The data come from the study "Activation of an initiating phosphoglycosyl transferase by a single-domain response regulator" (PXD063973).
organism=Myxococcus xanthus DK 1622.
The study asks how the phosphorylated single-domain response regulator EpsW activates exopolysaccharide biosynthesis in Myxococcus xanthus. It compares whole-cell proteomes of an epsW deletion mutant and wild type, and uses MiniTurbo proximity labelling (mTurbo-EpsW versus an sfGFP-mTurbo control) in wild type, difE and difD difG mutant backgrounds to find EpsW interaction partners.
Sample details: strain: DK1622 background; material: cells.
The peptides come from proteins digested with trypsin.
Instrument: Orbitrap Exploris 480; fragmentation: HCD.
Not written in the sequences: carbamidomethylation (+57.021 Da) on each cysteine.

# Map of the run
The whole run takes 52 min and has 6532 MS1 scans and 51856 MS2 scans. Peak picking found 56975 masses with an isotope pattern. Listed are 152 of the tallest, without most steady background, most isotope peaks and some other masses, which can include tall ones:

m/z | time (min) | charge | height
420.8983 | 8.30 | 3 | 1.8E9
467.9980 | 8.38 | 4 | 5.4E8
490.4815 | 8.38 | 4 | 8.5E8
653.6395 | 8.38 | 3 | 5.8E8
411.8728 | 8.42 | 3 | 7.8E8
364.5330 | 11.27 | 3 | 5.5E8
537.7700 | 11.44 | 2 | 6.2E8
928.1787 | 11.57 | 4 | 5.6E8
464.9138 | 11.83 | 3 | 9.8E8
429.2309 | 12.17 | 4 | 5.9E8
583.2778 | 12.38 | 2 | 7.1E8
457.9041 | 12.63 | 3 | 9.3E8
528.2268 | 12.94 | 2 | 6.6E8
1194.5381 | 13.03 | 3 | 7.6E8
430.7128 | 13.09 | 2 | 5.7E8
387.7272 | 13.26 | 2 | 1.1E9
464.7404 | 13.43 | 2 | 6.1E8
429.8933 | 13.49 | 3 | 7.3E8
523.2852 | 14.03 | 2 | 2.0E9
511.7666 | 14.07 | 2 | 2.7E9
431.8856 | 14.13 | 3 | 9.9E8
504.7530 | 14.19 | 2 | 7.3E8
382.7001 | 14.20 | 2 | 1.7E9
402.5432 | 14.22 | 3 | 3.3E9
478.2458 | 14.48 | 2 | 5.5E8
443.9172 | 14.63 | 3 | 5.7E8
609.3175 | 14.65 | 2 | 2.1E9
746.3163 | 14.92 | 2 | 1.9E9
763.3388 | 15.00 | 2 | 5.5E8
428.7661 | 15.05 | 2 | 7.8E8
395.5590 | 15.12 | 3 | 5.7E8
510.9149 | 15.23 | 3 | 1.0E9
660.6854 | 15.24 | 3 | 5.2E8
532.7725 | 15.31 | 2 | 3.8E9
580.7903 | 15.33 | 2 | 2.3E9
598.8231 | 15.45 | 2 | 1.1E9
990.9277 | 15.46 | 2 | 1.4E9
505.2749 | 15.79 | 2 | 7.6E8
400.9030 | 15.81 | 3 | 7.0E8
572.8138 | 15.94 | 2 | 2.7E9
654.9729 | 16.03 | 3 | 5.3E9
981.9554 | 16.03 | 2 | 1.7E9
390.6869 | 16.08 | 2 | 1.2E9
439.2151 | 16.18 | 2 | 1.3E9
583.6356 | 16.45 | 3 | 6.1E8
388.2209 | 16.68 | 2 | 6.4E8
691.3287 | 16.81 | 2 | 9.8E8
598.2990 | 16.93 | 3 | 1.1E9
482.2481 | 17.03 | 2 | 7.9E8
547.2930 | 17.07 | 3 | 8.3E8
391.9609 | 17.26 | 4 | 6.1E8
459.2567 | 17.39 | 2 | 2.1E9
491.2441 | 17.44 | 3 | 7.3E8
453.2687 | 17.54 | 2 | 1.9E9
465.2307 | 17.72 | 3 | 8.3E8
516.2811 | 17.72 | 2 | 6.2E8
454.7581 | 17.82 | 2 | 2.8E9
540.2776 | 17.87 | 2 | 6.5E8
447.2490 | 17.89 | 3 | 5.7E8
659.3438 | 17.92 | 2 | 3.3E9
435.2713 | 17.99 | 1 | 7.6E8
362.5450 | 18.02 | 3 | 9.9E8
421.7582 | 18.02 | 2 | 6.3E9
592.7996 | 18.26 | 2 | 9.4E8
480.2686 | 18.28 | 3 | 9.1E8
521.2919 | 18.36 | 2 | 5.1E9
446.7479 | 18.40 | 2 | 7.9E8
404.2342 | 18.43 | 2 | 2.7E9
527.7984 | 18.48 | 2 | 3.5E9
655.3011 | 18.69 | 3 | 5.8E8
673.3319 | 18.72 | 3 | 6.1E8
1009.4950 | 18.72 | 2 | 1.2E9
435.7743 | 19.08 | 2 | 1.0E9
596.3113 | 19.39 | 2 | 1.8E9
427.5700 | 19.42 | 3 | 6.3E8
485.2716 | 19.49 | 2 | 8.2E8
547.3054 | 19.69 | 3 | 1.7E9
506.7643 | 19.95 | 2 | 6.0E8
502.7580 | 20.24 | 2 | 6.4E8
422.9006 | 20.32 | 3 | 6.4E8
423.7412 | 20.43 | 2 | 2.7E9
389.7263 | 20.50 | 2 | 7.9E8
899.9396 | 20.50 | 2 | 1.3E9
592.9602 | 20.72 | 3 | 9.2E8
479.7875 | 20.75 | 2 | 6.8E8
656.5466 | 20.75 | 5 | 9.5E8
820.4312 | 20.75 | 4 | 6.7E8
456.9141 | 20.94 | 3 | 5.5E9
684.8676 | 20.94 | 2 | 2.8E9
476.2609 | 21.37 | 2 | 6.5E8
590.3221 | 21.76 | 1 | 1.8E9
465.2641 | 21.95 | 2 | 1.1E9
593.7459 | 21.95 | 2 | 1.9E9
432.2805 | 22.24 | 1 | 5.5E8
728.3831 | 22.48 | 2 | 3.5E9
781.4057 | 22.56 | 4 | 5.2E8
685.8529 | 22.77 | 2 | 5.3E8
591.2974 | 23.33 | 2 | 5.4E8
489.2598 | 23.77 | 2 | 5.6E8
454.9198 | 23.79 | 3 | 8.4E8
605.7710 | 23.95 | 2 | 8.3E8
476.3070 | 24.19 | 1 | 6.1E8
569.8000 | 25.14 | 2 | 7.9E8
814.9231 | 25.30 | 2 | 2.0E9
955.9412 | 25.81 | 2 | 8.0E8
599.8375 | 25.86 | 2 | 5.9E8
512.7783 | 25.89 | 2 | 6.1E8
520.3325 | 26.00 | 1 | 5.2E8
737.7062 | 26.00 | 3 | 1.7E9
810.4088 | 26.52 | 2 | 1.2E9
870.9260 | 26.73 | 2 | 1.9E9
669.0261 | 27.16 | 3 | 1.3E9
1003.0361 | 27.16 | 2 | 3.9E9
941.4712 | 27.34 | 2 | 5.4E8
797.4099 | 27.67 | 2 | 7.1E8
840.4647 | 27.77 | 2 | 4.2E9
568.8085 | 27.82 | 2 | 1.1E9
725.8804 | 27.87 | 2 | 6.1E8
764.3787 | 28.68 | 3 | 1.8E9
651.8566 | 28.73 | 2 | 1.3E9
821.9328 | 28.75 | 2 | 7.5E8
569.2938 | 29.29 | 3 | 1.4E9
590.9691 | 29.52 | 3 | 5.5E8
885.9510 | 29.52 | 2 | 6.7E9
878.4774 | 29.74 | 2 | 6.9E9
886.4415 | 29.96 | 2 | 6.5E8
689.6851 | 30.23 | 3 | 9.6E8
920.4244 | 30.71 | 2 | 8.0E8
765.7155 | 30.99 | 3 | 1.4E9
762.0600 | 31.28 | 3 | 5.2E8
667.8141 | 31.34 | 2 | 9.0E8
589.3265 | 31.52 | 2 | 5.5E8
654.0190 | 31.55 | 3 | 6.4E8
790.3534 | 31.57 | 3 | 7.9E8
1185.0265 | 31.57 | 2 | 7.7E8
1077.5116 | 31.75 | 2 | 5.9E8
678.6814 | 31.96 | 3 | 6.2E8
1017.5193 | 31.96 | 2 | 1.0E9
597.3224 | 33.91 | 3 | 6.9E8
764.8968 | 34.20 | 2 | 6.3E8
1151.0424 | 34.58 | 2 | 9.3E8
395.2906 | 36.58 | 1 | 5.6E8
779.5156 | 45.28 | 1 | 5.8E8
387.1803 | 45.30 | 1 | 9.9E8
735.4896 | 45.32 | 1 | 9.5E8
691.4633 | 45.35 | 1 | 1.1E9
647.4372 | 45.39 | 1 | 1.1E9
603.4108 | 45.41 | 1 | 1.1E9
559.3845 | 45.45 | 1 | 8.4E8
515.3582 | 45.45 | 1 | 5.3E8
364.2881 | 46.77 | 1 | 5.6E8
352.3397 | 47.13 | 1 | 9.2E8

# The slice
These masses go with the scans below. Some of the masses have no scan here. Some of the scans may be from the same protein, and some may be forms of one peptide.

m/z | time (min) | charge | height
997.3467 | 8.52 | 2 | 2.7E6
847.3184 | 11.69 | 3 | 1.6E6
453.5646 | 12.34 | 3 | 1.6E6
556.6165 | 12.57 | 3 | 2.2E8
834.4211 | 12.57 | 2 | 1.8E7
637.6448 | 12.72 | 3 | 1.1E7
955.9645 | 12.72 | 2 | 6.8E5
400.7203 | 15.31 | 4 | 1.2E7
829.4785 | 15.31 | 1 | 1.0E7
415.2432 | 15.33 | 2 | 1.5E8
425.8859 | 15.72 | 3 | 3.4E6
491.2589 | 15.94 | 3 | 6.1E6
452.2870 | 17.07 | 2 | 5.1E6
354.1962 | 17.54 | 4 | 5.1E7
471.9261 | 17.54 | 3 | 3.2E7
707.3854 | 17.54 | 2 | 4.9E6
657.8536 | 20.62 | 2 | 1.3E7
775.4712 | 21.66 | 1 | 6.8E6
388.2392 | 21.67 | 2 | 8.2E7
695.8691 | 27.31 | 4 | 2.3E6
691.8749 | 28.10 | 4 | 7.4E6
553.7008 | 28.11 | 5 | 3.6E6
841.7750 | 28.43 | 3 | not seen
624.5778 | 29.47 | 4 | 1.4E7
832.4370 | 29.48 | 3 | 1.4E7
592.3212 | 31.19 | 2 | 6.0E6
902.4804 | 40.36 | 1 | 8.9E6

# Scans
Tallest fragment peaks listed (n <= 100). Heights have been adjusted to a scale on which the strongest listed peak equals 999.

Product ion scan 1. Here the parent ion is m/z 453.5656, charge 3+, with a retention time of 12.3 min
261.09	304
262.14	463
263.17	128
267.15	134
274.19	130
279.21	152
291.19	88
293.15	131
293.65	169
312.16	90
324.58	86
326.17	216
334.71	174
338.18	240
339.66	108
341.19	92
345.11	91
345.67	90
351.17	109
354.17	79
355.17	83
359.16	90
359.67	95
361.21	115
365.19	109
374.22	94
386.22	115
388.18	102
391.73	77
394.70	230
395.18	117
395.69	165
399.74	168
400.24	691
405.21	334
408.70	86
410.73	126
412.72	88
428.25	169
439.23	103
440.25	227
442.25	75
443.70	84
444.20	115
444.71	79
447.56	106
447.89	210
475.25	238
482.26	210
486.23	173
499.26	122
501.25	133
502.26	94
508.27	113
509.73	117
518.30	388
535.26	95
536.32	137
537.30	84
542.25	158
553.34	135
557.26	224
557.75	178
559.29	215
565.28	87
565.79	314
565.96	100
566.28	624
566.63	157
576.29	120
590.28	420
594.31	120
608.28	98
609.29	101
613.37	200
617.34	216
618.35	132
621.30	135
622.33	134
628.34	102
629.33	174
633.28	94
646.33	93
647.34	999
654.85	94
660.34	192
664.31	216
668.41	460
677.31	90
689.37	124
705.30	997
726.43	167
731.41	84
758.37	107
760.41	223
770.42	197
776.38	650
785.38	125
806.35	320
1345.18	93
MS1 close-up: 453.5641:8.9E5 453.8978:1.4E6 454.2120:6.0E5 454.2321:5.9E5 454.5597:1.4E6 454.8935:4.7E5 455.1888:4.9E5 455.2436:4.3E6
Sequence: VKPDLTDDNVDK - 99%
From: Small ribosomal subunit protein bS6 (rpsF, Q1D291)
Matched peaks: y2 at 262.14 | int(PDL) at 326.17 | int(DDN) at 345.11 | y3 at 361.21 | b4 at 440.25 | parent-H2O³⁺ at 447.56 | parent-NH3³⁺ at 447.89 | y4 at 475.25 | int(PDLTD) at 542.25 | b5 at 553.34 | y10-H2O²⁺ at 557.26 | y10-NH3²⁺ at 557.75 | y5 at 590.28 | y11-H2O²⁺ at 621.30 | y6 at 705.30 | y7 at 806.35

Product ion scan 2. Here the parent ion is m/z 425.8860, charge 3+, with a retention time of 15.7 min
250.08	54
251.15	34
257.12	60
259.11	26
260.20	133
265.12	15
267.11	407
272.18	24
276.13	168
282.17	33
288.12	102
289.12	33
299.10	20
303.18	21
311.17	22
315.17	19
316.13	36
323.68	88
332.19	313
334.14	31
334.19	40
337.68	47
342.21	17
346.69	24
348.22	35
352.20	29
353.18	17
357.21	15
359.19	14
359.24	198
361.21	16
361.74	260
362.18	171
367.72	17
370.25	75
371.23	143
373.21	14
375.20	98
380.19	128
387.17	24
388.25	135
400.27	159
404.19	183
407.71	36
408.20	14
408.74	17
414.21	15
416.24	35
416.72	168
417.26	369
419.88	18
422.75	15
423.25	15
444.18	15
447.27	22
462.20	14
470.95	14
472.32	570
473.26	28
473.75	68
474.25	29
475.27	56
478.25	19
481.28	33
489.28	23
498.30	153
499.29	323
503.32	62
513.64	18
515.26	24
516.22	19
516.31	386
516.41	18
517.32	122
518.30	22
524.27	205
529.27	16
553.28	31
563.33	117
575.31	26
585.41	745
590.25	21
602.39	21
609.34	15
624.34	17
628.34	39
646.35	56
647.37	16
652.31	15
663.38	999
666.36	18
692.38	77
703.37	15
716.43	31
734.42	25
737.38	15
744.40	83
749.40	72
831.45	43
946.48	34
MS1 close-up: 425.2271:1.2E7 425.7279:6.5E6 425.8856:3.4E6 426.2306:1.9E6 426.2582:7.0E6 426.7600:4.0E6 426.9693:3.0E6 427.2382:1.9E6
Sequence: DLTDDNVDKLK - 90%
From: Small ribosomal subunit protein bS6 (rpsF, Q1D291)
Matched peaks: y2 at 260.20 | y7²⁺ at 416.24 | parent-H2O³⁺ at 419.88 | y8²⁺ at 473.75 | y4 at 503.32 | y9-H2O²⁺ at 515.26 | y9²⁺ at 524.27 | y5 at 602.39 | y6 at 716.43 | y7 at 831.45 | y8 at 946.48

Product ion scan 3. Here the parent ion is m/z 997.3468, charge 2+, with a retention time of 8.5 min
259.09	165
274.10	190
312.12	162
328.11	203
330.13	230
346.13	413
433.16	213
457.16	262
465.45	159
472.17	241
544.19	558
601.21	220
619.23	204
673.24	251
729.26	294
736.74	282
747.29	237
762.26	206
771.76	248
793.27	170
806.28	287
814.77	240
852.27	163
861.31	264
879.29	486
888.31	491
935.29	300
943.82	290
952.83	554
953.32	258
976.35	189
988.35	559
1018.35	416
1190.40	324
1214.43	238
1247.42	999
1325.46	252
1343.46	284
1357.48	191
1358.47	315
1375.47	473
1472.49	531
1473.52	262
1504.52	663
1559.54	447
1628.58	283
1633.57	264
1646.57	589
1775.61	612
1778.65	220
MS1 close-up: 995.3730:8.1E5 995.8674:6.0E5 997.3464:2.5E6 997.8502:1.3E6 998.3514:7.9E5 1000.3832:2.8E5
Sequence: SEGSEEQGGDSEEESSEEA, carrying a sodium ion in place of a proton (+21.982 Da) at an undetermined site - 90%
From: Small ribosomal subunit protein bS6 (rpsF, Q1D291)
Matched peaks: int(EE) at 259.09 | b3 at 274.10 | y3-H2O at 330.13 | int(SEE) at 346.13 | int(EESS) at 433.16 | b5-H2O at 472.17 | b6-H2O at 601.21 | b6 at 619.23 | b7-H2O at 729.26 | b7 at 747.29 | b9 at 861.31 | b10 at 976.35 | parent-H2O²⁺ at 988.35 | y9 at 1018.35 | y11 at 1190.40 | b12 at 1214.43 | y12 at 1247.42 | b13-H2O at 1325.46 | b13 at 1343.46 | y13-H2O at 1357.48 | y13-NH3 at 1358.47 | y13 at 1375.47 | b14 at 1472.49 | y14 at 1504.52 | b15 at 1559.54 | b16-H2O at 1628.58 | y15 at 1633.57 | b16 at 1646.57 | b17 at 1775.61

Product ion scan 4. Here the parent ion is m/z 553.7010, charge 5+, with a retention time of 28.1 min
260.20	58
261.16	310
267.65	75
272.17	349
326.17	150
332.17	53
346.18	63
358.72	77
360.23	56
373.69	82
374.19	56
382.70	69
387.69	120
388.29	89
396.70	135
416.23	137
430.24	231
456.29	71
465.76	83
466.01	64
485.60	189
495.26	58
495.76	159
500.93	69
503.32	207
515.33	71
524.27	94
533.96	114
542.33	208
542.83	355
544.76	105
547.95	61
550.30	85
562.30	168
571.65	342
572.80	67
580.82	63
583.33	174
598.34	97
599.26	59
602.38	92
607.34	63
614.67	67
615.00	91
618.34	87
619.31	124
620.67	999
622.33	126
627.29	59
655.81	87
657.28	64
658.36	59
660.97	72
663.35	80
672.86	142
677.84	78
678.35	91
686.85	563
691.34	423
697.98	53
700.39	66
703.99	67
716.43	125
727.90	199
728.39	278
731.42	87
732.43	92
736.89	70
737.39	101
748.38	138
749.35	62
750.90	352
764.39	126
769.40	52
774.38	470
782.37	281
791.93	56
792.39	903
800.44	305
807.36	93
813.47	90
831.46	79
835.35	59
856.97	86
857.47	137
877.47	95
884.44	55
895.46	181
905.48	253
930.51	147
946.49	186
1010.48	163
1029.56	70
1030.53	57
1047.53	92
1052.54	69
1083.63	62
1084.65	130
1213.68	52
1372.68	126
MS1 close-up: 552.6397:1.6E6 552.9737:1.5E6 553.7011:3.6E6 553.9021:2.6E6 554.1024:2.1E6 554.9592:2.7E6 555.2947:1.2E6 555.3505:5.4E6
Against scan 2, the neutral mass is about 1488.83 Da heavier. Shared peaks include that scan's y2, y4, y5, y6, y7, y7²⁺, y8 and y9²⁺.
Sequence: LREYETIFLVKPDLTDDNVDKLK - 99%
From: Small ribosomal subunit protein bS6 (rpsF, Q1D291)
Matched peaks: y2 at 260.20 | int(IF) at 261.16 | int(PDL) at 326.17 | b5²⁺ at 346.18 | y6²⁺ at 358.72 | int(FLV) at 360.23 | b6-H2O²⁺ at 387.69 | y3 at 388.29 | b6²⁺ at 396.70 | y7²⁺ at 416.23 | y13³⁺ at 500.93 | y4 at 503.32 | y9²⁺ at 524.27 | y14³⁺ at 533.96 | parent-NH3⁵⁺ at 550.30 | b4 at 562.30 | y15³⁺ at 571.65 | y10²⁺ at 580.82 | y5 at 602.38 | y16³⁺ at 620.67 | y17³⁺ at 658.36 | a5 at 663.35 | y12-H2O²⁺ at 677.84 | y12-NH3²⁺ at 678.35 | y12²⁺ at 686.85 | b5 at 691.34 | y6 at 716.43 | y13²⁺ at 750.90 | a6 at 764.39 | b6-H2O at 774.38 | y14-NH3²⁺ at 791.93 | b6 at 792.39 | y14²⁺ at 800.44 | y7 at 831.46 | y15²⁺ at 856.97 | a7 at 877.47 | b7 at 905.48 | y16²⁺ at 930.51 | y8 at 946.49 | y9 at 1047.53 | b8 at 1052.54 | y12 at 1372.68

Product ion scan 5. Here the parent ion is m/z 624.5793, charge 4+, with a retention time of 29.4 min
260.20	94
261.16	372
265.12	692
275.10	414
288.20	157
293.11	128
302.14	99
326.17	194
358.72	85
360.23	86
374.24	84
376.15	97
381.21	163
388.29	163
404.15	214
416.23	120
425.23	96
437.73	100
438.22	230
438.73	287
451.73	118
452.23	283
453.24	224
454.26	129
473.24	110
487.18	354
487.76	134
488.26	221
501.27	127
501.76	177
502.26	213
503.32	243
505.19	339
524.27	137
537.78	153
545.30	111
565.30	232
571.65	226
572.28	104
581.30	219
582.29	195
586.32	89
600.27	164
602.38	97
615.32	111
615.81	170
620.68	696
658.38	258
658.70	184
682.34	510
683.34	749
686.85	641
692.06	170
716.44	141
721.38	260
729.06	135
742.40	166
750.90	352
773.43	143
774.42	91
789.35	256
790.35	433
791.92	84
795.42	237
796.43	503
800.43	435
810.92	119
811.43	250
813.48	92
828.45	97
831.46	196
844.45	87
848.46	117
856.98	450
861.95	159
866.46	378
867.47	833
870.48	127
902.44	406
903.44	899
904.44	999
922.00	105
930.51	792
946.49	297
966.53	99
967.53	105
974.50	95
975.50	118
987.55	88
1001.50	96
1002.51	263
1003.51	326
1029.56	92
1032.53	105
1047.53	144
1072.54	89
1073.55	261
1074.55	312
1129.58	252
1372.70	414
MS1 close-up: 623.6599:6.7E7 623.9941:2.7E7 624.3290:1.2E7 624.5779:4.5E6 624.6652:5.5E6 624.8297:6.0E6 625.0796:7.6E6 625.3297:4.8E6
Compared with scan 4, the neutral mass is about 269.18 Da lighter. Recurring here: that scan's y12²⁺, y13²⁺, y14²⁺, y15²⁺, y15³⁺, y16²⁺, y16³⁺ and y17³⁺. Shifted by that mass: scan 4's b4 to 293.11 (b2 here).
Sequence: EYETIFLVKPDLTDDNVDKLK - 99%
From: Small ribosomal subunit protein bS6 (rpsF, Q1D291)
Matched peaks: y2 at 260.20 | a2 at 265.12 | b2-H2O at 275.10 | b2 at 293.11 | int(PDL) at 326.17 | y6²⁺ at 358.72 | int(FLV) at 360.23 | int(IFL) at 374.24 | y3 at 388.29 | b3-H2O at 404.15 | y7²⁺ at 416.23 | int(KPDL) at 454.26 | y4 at 503.32 | b4-H2O at 505.19 | y9²⁺ at 524.27 | y15³⁺ at 571.65 | y5 at 602.38 | y16³⁺ at 620.68 | y17³⁺ at 658.38 | y12²⁺ at 686.85 | y18³⁺ at 692.06 | y6 at 716.44 | y13-NH3²⁺ at 742.40 | y13²⁺ at 750.90 | y14-NH3²⁺ at 791.92 | y14²⁺ at 800.43 | y7 at 831.46 | y15-NH3²⁺ at 848.46 | y15²⁺ at 856.98 | y16-NH3²⁺ at 922.00 | y16²⁺ at 930.51 | y8 at 946.49 | y9 at 1047.53 | y12 at 1372.70
Likely also present: FTGRPDDLVALTEAYAK, 3+, precursor 622.99. Ions: y3 at 381.21 | y6 at 682.34 | b7 at 789.35 | y7 at 795.42 | y8 at 866.46 | b8 at 902.44 | b9 at 1001.50 | b10 at 1072.54

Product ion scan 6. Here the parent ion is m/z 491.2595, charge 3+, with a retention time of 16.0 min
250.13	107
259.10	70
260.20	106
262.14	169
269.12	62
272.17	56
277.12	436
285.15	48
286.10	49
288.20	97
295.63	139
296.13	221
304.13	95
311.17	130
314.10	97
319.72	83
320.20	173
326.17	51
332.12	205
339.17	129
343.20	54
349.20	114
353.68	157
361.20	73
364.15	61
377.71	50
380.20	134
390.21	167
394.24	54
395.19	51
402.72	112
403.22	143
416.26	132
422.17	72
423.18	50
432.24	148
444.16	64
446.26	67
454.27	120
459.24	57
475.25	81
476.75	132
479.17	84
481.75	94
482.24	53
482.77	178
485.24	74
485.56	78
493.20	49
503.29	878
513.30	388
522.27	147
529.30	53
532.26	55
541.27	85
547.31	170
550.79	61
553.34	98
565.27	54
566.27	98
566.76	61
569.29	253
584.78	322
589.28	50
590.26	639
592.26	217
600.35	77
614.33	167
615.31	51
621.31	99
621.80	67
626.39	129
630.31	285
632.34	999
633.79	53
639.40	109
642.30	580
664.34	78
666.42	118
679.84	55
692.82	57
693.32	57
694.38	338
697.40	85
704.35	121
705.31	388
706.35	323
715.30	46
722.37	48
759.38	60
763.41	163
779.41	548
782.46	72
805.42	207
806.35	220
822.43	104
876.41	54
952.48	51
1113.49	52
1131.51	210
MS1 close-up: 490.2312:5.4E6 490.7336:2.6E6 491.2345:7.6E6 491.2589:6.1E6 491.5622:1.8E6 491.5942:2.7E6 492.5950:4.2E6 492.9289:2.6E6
Compared with scan 1, the neutral mass is about 113.08 Da heavier. Shared peaks include that scan's y2, y4, y6 and y7. Shifted by that mass: scan 1's b4 to 553.34 (b5 here), b5 to 666.42 (b6 here).
Sequence: LVKPDLTDDNVDK - 90%
From: Small ribosomal subunit protein bS6 (rpsF, Q1D291)
Matched peaks: y2 at 262.14 | y3-H2O at 343.20 | y4 at 475.25 | b5 at 553.34 | y10²⁺ at 566.27 | y11-H2O²⁺ at 621.31 | y11-NH3²⁺ at 621.80 | y11²⁺ at 630.31 | b6 at 666.42 | y12²⁺ at 679.84 | y6 at 705.31 | y7 at 806.35 | y10-H2O at 1113.49 | y10 at 1131.51

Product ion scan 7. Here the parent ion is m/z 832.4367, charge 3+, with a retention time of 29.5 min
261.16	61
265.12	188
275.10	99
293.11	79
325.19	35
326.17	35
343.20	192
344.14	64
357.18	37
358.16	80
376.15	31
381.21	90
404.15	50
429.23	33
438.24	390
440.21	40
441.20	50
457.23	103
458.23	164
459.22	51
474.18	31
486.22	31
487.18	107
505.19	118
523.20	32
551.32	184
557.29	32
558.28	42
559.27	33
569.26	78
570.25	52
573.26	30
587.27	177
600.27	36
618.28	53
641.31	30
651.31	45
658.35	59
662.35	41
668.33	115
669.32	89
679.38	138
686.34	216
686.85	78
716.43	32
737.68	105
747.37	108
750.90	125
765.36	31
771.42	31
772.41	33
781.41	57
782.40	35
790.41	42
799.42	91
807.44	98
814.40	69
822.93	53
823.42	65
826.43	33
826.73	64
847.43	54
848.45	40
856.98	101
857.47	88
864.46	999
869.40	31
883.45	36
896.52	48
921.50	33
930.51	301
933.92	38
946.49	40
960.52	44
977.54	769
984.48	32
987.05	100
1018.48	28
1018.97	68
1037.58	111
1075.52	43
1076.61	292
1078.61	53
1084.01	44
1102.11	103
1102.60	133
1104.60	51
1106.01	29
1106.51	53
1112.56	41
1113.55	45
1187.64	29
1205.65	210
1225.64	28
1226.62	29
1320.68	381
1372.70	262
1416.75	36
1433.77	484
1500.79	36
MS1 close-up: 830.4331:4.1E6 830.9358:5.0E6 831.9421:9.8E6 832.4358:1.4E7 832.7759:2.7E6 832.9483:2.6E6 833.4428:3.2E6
Same neutral mass as scan 5, at another charge and at about the same time. Shared peaks include scan 5's b2, y6, y8, y12, y12²⁺, y13²⁺, y15²⁺ and y16²⁺.
Sequence: EYETIFLVKPDLTDDNVDKLK - 90%
From: Small ribosomal subunit protein bS6 (rpsF, Q1D291)
Matched peaks: a2 at 265.12 | b2-H2O at 275.10 | b2 at 293.11 | int(PDL) at 326.17 | b3-H2O at 404.15 | b4-H2O at 505.19 | b4 at 523.20 | b5-H2O at 618.28 | y12²⁺ at 686.85 | y6 at 716.43 | y13²⁺ at 750.90 | b6-H2O at 765.36 | parent-H2O³⁺ at 826.43 | y15²⁺ at 856.98 | y16-H2O²⁺ at 921.50 | y16²⁺ at 930.51 | y8 at 946.49 | y17²⁺ at 987.05 | y18²⁺ at 1037.58 | y19²⁺ at 1102.11 | y12 at 1372.70 | y13 at 1500.79
Likely also present: TQLDEVLGQQIGFSK, 2+, precursor 831.94. Ions: b3 at 343.20 | y3 at 381.21 | y4 at 438.24 | b4 at 458.23 | y5 at 551.32 | b5 at 587.27 | y6 at 679.38 | b6 at 686.34 | b7 at 799.42 | y7 at 807.44 | y8 at 864.46 | y9 at 977.54 | y10 at 1076.61 | b10 at 1112.56 | y11 at 1205.65 | y12 at 1320.68 | y13 at 1433.77

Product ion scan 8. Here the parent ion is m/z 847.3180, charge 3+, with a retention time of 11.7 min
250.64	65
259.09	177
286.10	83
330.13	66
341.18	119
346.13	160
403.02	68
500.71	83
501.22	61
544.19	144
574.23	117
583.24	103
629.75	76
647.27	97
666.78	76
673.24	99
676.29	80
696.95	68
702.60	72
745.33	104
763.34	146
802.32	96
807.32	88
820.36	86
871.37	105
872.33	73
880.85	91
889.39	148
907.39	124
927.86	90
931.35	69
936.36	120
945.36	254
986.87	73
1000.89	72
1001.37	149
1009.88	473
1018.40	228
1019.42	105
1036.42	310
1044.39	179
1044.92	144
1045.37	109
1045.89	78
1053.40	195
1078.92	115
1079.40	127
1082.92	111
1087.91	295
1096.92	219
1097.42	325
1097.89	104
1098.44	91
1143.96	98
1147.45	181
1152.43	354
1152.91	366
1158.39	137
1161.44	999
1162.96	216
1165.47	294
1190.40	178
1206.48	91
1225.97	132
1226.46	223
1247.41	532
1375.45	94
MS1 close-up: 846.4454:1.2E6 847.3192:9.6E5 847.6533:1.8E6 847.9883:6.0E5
Relative to scan 3, this peptide measures about 546.25 Da heavier. Shared peaks include that scan's y11, y12 and y13. Moved by the same mass: that scan's b3 to 820.36 (b8 here), b6 to 1165.47 (b11 here).
Sequence: EGGFRSEGSEEQGGDSEEESSEEA with a sodium ion in place of a proton (+21.982 Da) (unlocalised) - 90%
From: Small ribosomal subunit protein bS6 (rpsF, Q1D291)
Matched peaks: int(EE) at 259.09 | y3-H2O at 330.13 | int(SEE) at 346.13 | b11-H2O²⁺ at 574.23 | b11²⁺ at 583.24 | b12²⁺ at 647.27 | b13-H2O²⁺ at 666.78 | b7-H2O at 745.33 | b7 at 763.34 | b16-H2O²⁺ at 807.32 | b8 at 820.36 | b17-NH3²⁺ at 872.33 | b17²⁺ at 880.85 | b9-H2O at 889.39 | b9 at 907.39 | b18-H2O²⁺ at 936.36 | b18²⁺ at 945.36 | b19-NH3²⁺ at 1001.37 | b19²⁺ at 1009.88 | b10-NH3 at 1019.42 | b10 at 1036.42 | b20-H2O²⁺ at 1044.39 | b20²⁺ at 1053.40 | b21-H2O²⁺ at 1087.91 | b21²⁺ at 1096.92 | b11-H2O at 1147.45 | b22-H2O²⁺ at 1152.43 | b22-NH3²⁺ at 1152.91 | b22²⁺ at 1161.44 | b11 at 1165.47 | y11 at 1190.40 | b23²⁺ at 1225.97 | y12 at 1247.41 | y13 at 1375.45

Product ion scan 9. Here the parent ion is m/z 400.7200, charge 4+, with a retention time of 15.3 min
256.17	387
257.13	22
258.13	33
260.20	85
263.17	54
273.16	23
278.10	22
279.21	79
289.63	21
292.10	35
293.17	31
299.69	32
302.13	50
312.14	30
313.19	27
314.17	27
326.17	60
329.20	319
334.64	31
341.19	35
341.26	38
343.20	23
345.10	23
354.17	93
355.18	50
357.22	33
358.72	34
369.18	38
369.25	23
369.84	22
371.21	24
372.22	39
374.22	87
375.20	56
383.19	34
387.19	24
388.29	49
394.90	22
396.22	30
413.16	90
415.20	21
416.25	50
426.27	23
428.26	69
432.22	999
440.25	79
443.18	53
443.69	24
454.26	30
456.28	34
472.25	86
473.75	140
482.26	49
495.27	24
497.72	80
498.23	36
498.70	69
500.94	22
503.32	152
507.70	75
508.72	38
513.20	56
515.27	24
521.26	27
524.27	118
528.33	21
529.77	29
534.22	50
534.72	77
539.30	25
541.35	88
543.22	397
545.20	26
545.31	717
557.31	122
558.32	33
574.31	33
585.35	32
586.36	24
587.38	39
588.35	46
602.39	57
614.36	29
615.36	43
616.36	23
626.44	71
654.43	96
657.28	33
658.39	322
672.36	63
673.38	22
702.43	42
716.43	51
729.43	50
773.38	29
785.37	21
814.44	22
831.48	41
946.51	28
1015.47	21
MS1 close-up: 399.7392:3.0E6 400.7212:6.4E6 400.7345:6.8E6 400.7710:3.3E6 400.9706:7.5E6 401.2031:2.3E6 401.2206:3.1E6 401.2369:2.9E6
Relative to scan 1, the neutral mass is about 241.18 Da heavier. Shared peaks include that scan's b4. Shifted by that mass: scan 1's y2 to 503.32 (y4 here), y3 to 602.39 (y5 here), y4 to 716.43 (y6 here).
Sequence: VKPDLTDDNVDKLK - 90%
From: Small ribosomal subunit protein bS6 (rpsF, Q1D291)
Matched peaks: y2 at 260.20 | y6²⁺ at 358.72 | y3 at 388.29 | parent-H2O⁴⁺ at 396.22 | b4 at 440.25 | y8²⁺ at 473.75 | y13³⁺ at 500.94 | y4 at 503.32 | y9-H2O²⁺ at 515.27 | y9²⁺ at 524.27 | y5-NH3 at 585.35 | y5 at 602.39 | y6 at 716.43 | y7-NH3 at 814.44

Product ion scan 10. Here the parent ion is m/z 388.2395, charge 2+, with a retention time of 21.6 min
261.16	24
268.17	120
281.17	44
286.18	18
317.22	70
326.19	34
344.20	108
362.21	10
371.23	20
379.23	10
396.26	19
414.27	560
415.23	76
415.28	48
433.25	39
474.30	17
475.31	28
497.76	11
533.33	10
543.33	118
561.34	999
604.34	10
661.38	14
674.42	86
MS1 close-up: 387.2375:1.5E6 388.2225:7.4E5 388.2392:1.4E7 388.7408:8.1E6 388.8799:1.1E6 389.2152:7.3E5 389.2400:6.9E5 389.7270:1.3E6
Sequence: TLFPVAK - 98%
From: Small ribosomal subunit protein bS6 (rpsF, Q1D291)
Matched peaks: int(LF) at 261.16 | int(PVA) at 268.17 | y5²⁺ at 281.17 | y3 at 317.22 | b3-H2O at 344.20 | b3 at 362.21 | parent-H2O²⁺ at 379.23 | y4-H2O at 396.26 | y4 at 414.27 | int(FPVA) at 415.23 | y5 at 561.34 | y6 at 674.42

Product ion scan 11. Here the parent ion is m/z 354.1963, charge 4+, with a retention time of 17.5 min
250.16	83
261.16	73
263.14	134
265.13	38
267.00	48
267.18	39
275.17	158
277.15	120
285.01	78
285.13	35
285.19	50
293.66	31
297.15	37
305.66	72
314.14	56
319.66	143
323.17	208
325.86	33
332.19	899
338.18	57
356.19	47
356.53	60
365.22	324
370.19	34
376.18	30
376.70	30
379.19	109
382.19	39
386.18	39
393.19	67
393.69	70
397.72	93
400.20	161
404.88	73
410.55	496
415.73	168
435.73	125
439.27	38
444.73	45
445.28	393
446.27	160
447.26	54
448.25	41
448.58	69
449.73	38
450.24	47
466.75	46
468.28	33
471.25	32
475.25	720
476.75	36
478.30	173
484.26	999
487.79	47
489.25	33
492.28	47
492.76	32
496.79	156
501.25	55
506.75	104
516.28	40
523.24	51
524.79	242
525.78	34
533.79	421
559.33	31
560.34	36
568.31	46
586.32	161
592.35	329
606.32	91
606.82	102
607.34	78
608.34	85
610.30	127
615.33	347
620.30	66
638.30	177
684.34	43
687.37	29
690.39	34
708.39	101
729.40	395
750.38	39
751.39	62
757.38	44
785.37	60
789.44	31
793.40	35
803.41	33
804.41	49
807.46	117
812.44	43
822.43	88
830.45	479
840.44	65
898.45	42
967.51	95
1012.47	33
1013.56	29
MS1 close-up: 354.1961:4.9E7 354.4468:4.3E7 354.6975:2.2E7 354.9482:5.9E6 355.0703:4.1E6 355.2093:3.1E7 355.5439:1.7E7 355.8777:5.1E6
Sequence: AIYVHTHFLGGAK - 99%
From: Small ribosomal subunit protein bS6 (rpsF, Q1D291)
Matched peaks: int(FL) at 261.16 | int(YV) at 263.14 | y3 at 275.17 | int(IY) at 277.15 | int(HF) at 285.13 | y9³⁺ at 323.17 | y4 at 332.19 | int(VHT) at 338.18 | y10³⁺ at 356.19 | y10³⁺ 13C at 356.53 | int(THF) at 386.18 | int(YVH) at 400.20 | y11³⁺ at 410.55 | y8²⁺ at 415.73 | y5 at 445.28 | b4 at 447.26 | y12³⁺ at 448.25 | y9-H2O²⁺ at 475.25 | y9²⁺ at 484.26 | int(YVHT) at 501.25 | int(HTHF) at 523.24 | y10-H2O²⁺ at 524.79 | y10²⁺ at 533.79 | y6 at 592.35 | y11-H2O²⁺ at 606.32 | y11-H2O²⁺ 13C at 606.82 | y11²⁺ at 615.33 | y7 at 729.40 | b7-H2O at 804.41 | y8-H2O at 812.44 | b7 at 822.43 | y8 at 830.45 | y9 at 967.51

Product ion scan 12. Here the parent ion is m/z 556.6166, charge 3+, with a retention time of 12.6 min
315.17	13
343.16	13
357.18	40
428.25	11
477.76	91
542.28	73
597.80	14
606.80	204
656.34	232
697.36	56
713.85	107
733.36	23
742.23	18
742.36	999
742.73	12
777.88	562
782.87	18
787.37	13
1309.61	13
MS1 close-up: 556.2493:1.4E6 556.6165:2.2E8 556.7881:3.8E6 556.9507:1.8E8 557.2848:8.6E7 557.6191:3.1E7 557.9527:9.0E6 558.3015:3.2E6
Sequence: LAGDVEETRPGAPAER - 99%
From: Small ribosomal subunit protein bS6 (rpsF, Q1D291)
Matched peaks: int(AGDV) at 343.16 | b4 at 357.18 | y9²⁺ at 477.76 | y10²⁺ at 542.28 | y11-H2O²⁺ at 597.80 | y11²⁺ at 606.80 | y12²⁺ at 656.34 | y7 at 697.36 | y13²⁺ at 713.85 | y14-H2O²⁺ at 733.36 | y14²⁺ at 742.36 | y15²⁺ at 777.88

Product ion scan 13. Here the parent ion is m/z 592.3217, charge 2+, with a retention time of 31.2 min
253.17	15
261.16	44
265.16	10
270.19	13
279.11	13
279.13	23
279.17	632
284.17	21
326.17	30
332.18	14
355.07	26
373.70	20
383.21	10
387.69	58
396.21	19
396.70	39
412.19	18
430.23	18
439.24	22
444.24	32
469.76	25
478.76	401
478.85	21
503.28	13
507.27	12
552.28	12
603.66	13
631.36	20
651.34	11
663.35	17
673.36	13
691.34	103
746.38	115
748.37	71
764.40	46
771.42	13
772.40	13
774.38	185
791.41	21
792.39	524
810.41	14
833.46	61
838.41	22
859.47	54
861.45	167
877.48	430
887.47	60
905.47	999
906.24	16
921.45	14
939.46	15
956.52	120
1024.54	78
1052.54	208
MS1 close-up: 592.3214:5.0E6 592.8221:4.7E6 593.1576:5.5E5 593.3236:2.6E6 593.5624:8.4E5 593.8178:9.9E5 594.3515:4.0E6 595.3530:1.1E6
Relative to scan 4, the neutral mass is about 1580.84 Da lighter. Recurring here: scan 4's b5, b6, b6²⁺, b7 and b8.
Sequence: LREYETIFL - 98%
From: Small ribosomal subunit protein bS6 (rpsF, Q1D291)
Matched peaks: b2-NH3 at 253.17 | y2-H2O at 261.16 | b2 at 270.19 | y2 at 279.17 | b6-H2O²⁺ at 387.69 | b6²⁺ at 396.70 | b7-H2O²⁺ at 444.24 | a5 at 663.35 | b5 at 691.34 | a6 at 764.40 | b6-H2O at 774.38 | b6 at 792.39 | a7 at 877.48 | b7-H2O at 887.47 | b7 at 905.47 | a8 at 1024.54 | b8 at 1052.54

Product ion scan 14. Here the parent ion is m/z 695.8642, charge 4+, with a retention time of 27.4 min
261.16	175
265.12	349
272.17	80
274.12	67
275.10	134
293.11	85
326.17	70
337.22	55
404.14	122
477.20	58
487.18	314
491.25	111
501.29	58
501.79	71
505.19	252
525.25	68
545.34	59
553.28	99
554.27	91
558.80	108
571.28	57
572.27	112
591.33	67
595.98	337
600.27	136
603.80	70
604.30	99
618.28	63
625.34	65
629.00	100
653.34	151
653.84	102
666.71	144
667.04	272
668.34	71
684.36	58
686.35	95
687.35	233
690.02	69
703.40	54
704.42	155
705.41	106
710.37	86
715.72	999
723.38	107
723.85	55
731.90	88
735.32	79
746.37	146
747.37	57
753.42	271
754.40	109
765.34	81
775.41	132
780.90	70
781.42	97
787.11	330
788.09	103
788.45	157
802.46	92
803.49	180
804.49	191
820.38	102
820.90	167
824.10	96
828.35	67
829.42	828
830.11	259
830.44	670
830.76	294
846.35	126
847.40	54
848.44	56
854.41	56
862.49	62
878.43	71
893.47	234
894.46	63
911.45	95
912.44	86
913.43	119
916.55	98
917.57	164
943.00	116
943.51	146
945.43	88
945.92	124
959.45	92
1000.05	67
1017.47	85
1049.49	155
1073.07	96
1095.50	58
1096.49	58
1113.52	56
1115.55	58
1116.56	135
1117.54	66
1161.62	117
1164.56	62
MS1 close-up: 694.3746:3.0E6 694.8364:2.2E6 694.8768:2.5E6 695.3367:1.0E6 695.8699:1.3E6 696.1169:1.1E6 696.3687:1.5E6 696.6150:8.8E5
Compared with scan 7, this peptide measures about 285.14 Da heavier. The peaks in common include scan 7's b2. Moved by the same mass, divided by the ion's charge: that scan's y12²⁺ to 829.42 (y14²⁺ here), y13²⁺ to 893.47 (y15²⁺ here), y16²⁺ to 1073.07 (y18²⁺ here).
Sequence: EYETIFLVKPDLTDDNVDKLKER - 99%
From: Small ribosomal subunit protein bS6 (rpsF, Q1D291)
Matched peaks: int(IF) at 261.16 | a2 at 265.12 | b2-H2O at 275.10 | b2 at 293.11 | int(PDL) at 326.17 | y5²⁺ at 337.22 | b3-H2O at 404.14 | int(ETIF) at 491.25 | y8²⁺ at 501.29 | b4-H2O at 505.19 | y4 at 545.34 | y14³⁺ at 553.28 | y9²⁺ at 558.80 | y15³⁺ at 595.98 | b5-H2O at 618.28 | y16³⁺ at 629.00 | y17³⁺ at 666.71 | b11²⁺ at 668.34 | y18³⁺ at 715.72 | y12²⁺ at 723.38 | y19³⁺ at 753.42 | b6-H2O at 765.34 | b13²⁺ at 775.41 | y13²⁺ at 780.90 | y20³⁺ at 787.11 | y6 at 788.45 | y14-NH3²⁺ at 820.90 | y14²⁺ at 829.42 | y21³⁺ at 830.11 | y21³⁺ 13C at 830.44 | b7-H2O at 878.43 | y15²⁺ at 893.47 | y16²⁺ at 943.00 | y18²⁺ at 1073.07

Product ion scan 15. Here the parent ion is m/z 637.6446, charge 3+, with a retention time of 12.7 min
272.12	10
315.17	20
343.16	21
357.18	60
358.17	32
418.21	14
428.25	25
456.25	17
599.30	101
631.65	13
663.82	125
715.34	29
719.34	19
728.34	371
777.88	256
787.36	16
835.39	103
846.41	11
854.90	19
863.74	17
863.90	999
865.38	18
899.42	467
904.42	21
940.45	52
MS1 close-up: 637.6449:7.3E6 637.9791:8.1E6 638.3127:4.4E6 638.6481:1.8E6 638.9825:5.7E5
Relative to scan 12, this peptide measures about 243.08 Da heavier. Shared peaks include scan 12's b4. Shifted by that mass, divided by the ion's charge: scan 12's y7 to 940.45 (y10 here), y9²⁺ to 599.30 (y12²⁺ here), y10²⁺ to 663.82 (y13²⁺ here), y11²⁺ to 728.34 (y14²⁺ here), y12²⁺ to 777.88 (y15²⁺ here).
Sequence: LAGDVEETRPGAPAEREGG - 99%
From: Small ribosomal subunit protein bS6 (rpsF, Q1D291)
Matched peaks: int(GDV) at 272.12 | int(AGDV) at 343.16 | b4 at 357.18 | y7²⁺ at 358.17 | y4 at 418.21 | a5 at 428.25 | b5 at 456.25 | y12²⁺ at 599.30 | parent-H2O³⁺ at 631.65 | y13²⁺ at 663.82 | y7 at 715.34 | y14-H2O²⁺ at 719.34 | y14²⁺ at 728.34 | y15²⁺ at 777.88 | y16²⁺ at 835.39 | y17-H2O²⁺ at 854.90 | y17²⁺ at 863.90 | y18²⁺ at 899.42 | y10 at 940.45

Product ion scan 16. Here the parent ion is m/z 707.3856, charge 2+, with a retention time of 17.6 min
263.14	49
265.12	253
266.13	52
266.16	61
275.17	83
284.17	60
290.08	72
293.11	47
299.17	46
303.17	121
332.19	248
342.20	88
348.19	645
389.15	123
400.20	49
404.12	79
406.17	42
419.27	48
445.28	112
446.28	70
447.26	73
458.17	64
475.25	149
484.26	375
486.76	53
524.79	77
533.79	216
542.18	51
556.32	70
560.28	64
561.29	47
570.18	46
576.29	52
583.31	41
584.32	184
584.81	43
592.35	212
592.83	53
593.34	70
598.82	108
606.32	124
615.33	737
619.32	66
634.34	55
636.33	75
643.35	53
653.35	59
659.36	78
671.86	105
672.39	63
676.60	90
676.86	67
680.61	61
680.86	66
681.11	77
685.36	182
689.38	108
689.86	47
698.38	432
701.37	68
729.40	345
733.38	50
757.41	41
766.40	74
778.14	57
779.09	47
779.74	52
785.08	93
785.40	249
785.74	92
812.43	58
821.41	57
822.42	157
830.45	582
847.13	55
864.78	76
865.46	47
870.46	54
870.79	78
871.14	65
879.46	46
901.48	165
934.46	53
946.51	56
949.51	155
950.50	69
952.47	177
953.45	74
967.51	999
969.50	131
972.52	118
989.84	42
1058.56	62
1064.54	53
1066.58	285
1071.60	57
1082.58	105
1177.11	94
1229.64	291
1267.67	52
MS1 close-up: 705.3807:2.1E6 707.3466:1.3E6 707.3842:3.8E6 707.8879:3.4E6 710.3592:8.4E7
Same neutral mass as scan 11, in a different charge state and at about the same time. The peaks in common include that scan's y5, y6, y7, y8, y9, y9²⁺, y10²⁺ and y11²⁺.
Sequence: AIYVHTHFLGGAK - 99%
From: Small ribosomal subunit protein bS6 (rpsF, Q1D291)
Matched peaks: int(YV) at 263.14 | y3 at 275.17 | int(LGGA) at 299.17 | y4 at 332.19 | b3 at 348.19 | int(YVH) at 400.20 | a4 at 419.27 | y5 at 445.28 | b4 at 447.26 | y9-H2O²⁺ at 475.25 | y9²⁺ at 484.26 | y10-H2O²⁺ at 524.79 | y10²⁺ at 533.79 | a5 at 556.32 | b5 at 584.32 | y6 at 592.35 | b11²⁺ at 598.82 | y11-H2O²⁺ at 606.32 | y11²⁺ at 615.33 | b12²⁺ at 634.34 | y12²⁺ at 671.86 | b6 at 685.36 | parent-H2O²⁺ at 698.38 | y7 at 729.40 | y8-H2O at 812.43 | b7 at 822.42 | y8 at 830.45 | y9-H2O at 949.51 | y9 at 967.51 | b8 at 969.50 | y10 at 1066.58 | b9 at 1082.58 | y11 at 1229.64 | b12 at 1267.67

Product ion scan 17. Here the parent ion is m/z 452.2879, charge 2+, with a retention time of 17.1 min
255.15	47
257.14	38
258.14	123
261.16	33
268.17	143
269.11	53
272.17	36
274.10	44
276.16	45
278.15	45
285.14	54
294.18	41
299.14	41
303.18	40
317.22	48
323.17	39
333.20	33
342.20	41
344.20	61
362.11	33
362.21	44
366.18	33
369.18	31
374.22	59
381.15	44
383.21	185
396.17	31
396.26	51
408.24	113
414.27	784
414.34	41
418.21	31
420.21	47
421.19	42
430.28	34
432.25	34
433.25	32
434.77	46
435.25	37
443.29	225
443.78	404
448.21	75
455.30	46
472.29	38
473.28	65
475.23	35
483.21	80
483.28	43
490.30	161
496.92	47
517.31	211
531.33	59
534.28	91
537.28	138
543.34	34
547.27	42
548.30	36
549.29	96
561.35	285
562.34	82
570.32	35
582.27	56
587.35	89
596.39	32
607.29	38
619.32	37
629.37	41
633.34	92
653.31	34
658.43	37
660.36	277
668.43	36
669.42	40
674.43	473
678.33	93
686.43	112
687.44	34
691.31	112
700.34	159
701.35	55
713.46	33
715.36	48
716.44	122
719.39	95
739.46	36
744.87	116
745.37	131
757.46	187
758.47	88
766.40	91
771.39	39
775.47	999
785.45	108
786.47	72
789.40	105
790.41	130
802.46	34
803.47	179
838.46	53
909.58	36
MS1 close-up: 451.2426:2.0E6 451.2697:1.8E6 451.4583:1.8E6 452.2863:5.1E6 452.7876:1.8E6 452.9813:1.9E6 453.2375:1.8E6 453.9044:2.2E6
Relative to scan 10, this peptide measures about 128.10 Da heavier. The peaks in common include scan 10's y3, y4, y5 and y6. Moved by the same mass: that scan's b3 to 490.30 (b4 here).
Sequence: KTLFPVAK - 99%
From: Small ribosomal subunit protein bS6 (rpsF, Q1D291)
Matched peaks: int(LF) at 261.16 | int(PVA) at 268.17 | b5²⁺ at 294.18 | y3 at 317.22 | int(FPV) at 344.20 | int(TLF) at 362.21 | y4-H2O at 396.26 | y4 at 414.27 | parent-H2O²⁺ at 443.29 | parent-NH3²⁺ at 443.78 | b4-H2O at 472.29 | b4-NH3 at 473.28 | b4 at 490.30 | y5 at 561.35 | b5-NH3 at 570.32 | b5 at 587.35 | y6 at 674.43 | b6 at 686.43 | b7-H2O at 739.46 | b7 at 757.46 | y7 at 775.47
Likely also present: LEVLGDEK, 2+, precursor 451.74. Ions: y2 at 276.16 | b3 at 342.20 | y4 at 448.21 | y6 at 660.36 | y7 at 789.40

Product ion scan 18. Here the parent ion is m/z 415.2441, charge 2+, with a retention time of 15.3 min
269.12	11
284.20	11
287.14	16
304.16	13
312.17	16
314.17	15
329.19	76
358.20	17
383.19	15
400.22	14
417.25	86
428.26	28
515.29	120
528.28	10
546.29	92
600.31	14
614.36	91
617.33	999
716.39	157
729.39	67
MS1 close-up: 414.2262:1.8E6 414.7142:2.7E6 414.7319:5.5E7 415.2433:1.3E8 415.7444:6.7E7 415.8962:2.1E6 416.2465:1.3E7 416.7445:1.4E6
Sequence: LVAEIER - 99%
From: Small ribosomal subunit protein bS6 (rpsF, Q1D291)
Matched peaks: b3 at 284.20 | y2-NH3 at 287.14 | y2 at 304.16 | y3-NH3 at 400.22 | y3 at 417.25 | y4-H2O at 528.28 | y4 at 546.29 | y5-NH3 at 600.31 | y5 at 617.33 | y6 at 716.39
Likely also present: VDVSVPGR, 2+, precursor 414.73. Ions: b3 at 314.17 | y3 at 329.19 | y4 at 428.26 | y5 at 515.29 | y6 at 614.36 | y7 at 729.39

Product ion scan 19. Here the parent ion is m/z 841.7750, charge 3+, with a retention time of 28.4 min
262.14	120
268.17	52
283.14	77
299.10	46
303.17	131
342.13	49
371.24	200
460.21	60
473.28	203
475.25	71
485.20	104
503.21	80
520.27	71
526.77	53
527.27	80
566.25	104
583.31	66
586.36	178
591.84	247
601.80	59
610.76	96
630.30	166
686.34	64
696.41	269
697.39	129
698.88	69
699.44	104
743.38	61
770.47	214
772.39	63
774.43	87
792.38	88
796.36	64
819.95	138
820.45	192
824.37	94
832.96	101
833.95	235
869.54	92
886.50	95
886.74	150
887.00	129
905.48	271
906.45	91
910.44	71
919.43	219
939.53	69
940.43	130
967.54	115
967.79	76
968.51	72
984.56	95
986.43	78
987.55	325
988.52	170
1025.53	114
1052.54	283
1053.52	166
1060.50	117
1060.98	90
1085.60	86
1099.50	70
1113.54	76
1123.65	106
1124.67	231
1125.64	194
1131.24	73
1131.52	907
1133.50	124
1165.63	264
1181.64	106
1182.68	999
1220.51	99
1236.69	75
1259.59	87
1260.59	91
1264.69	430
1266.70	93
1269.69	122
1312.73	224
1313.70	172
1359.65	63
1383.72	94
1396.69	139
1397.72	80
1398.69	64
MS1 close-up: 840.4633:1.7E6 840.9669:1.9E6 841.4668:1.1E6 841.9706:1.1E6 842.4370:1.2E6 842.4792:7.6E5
Against scan 4, the neutral mass is about 241.17 Da lighter. Shared peaks include scan 4's b6, b7 and b8. Moved by the same mass, divided by the ion's charge: that scan's y12 to 1131.52 (y10 here), y12²⁺ to 566.25 (y10²⁺ here), y13²⁺ to 630.30 (y11²⁺ here).
Sequence: LREYETIFLVKPDLTDDNVDK - 90%
From: Small ribosomal subunit protein bS6 (rpsF, Q1D291)
Matched peaks: y2 at 262.14 | a3 at 371.24 | y4 at 475.25 | b8²⁺ at 526.77 | y10²⁺ at 566.25 | b9²⁺ at 583.31 | y11²⁺ at 630.30 | b6 at 792.38 | b7 at 905.48 | y8 at 919.43 | b8 at 1052.54 | y10 at 1131.52 | b9 at 1165.63 | a10 at 1236.69 | y11 at 1259.59 | y11 13C at 1260.59 | b10 at 1264.69

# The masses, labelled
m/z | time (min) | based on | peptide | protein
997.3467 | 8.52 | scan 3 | SEGSEEQGGDSEEESSEEA and a sodium ion in place of a proton (+21.982 Da), position not fixed by the fragments | rpsF
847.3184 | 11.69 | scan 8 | EGGFRSEGSEEQGGDSEEESSEEA and a sodium ion in place of a proton (+21.982 Da), position not fixed by the fragments | rpsF
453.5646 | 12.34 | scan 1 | VKPDLTDDNVDK | rpsF
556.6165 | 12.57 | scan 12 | LAGDVEETRPGAPAER | rpsF
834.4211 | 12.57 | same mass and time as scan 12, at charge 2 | LAGDVEETRPGAPAER | rpsF
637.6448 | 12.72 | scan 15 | LAGDVEETRPGAPAEREGG | rpsF
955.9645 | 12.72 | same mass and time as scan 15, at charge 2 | LAGDVEETRPGAPAEREGG | rpsF
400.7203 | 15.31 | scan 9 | VKPDLTDDNVDKLK | rpsF
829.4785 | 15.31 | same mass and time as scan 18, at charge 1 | LVAEIER | rpsF
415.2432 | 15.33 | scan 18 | LVAEIER | rpsF
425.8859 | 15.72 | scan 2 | DLTDDNVDKLK | rpsF
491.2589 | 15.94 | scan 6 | LVKPDLTDDNVDK | rpsF
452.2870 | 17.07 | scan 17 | KTLFPVAK | rpsF
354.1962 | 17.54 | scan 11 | AIYVHTHFLGGAK | rpsF
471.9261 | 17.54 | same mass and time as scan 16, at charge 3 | AIYVHTHFLGGAK | rpsF
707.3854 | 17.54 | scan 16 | AIYVHTHFLGGAK | rpsF
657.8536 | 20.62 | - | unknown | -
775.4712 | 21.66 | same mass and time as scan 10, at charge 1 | TLFPVAK | rpsF
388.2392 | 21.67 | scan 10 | TLFPVAK | rpsF
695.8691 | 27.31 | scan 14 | EYETIFLVKPDLTDDNVDKLKER | rpsF
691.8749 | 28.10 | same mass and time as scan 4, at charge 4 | LREYETIFLVKPDLTDDNVDKLK | rpsF
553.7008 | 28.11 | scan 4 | LREYETIFLVKPDLTDDNVDKLK | rpsF
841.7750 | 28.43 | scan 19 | LREYETIFLVKPDLTDDNVDK | rpsF
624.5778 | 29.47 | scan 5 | EYETIFLVKPDLTDDNVDKLK | rpsF
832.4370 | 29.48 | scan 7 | EYETIFLVKPDLTDDNVDKLK | rpsF
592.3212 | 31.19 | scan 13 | LREYETIFL | rpsF
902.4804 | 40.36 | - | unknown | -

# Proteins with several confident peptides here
- Scans 1, 2, 3, 4, 5, 6, 7, 8, 9, 10, 11, 12, 13, 14, 15, 16, 17, 18 and 19: 17 peptides of Small ribosomal subunit protein bS6 (rpsF, Q1D291). These scans cover residues 10-34, 56-63, 67-86 and 119-158 of its 158 residues.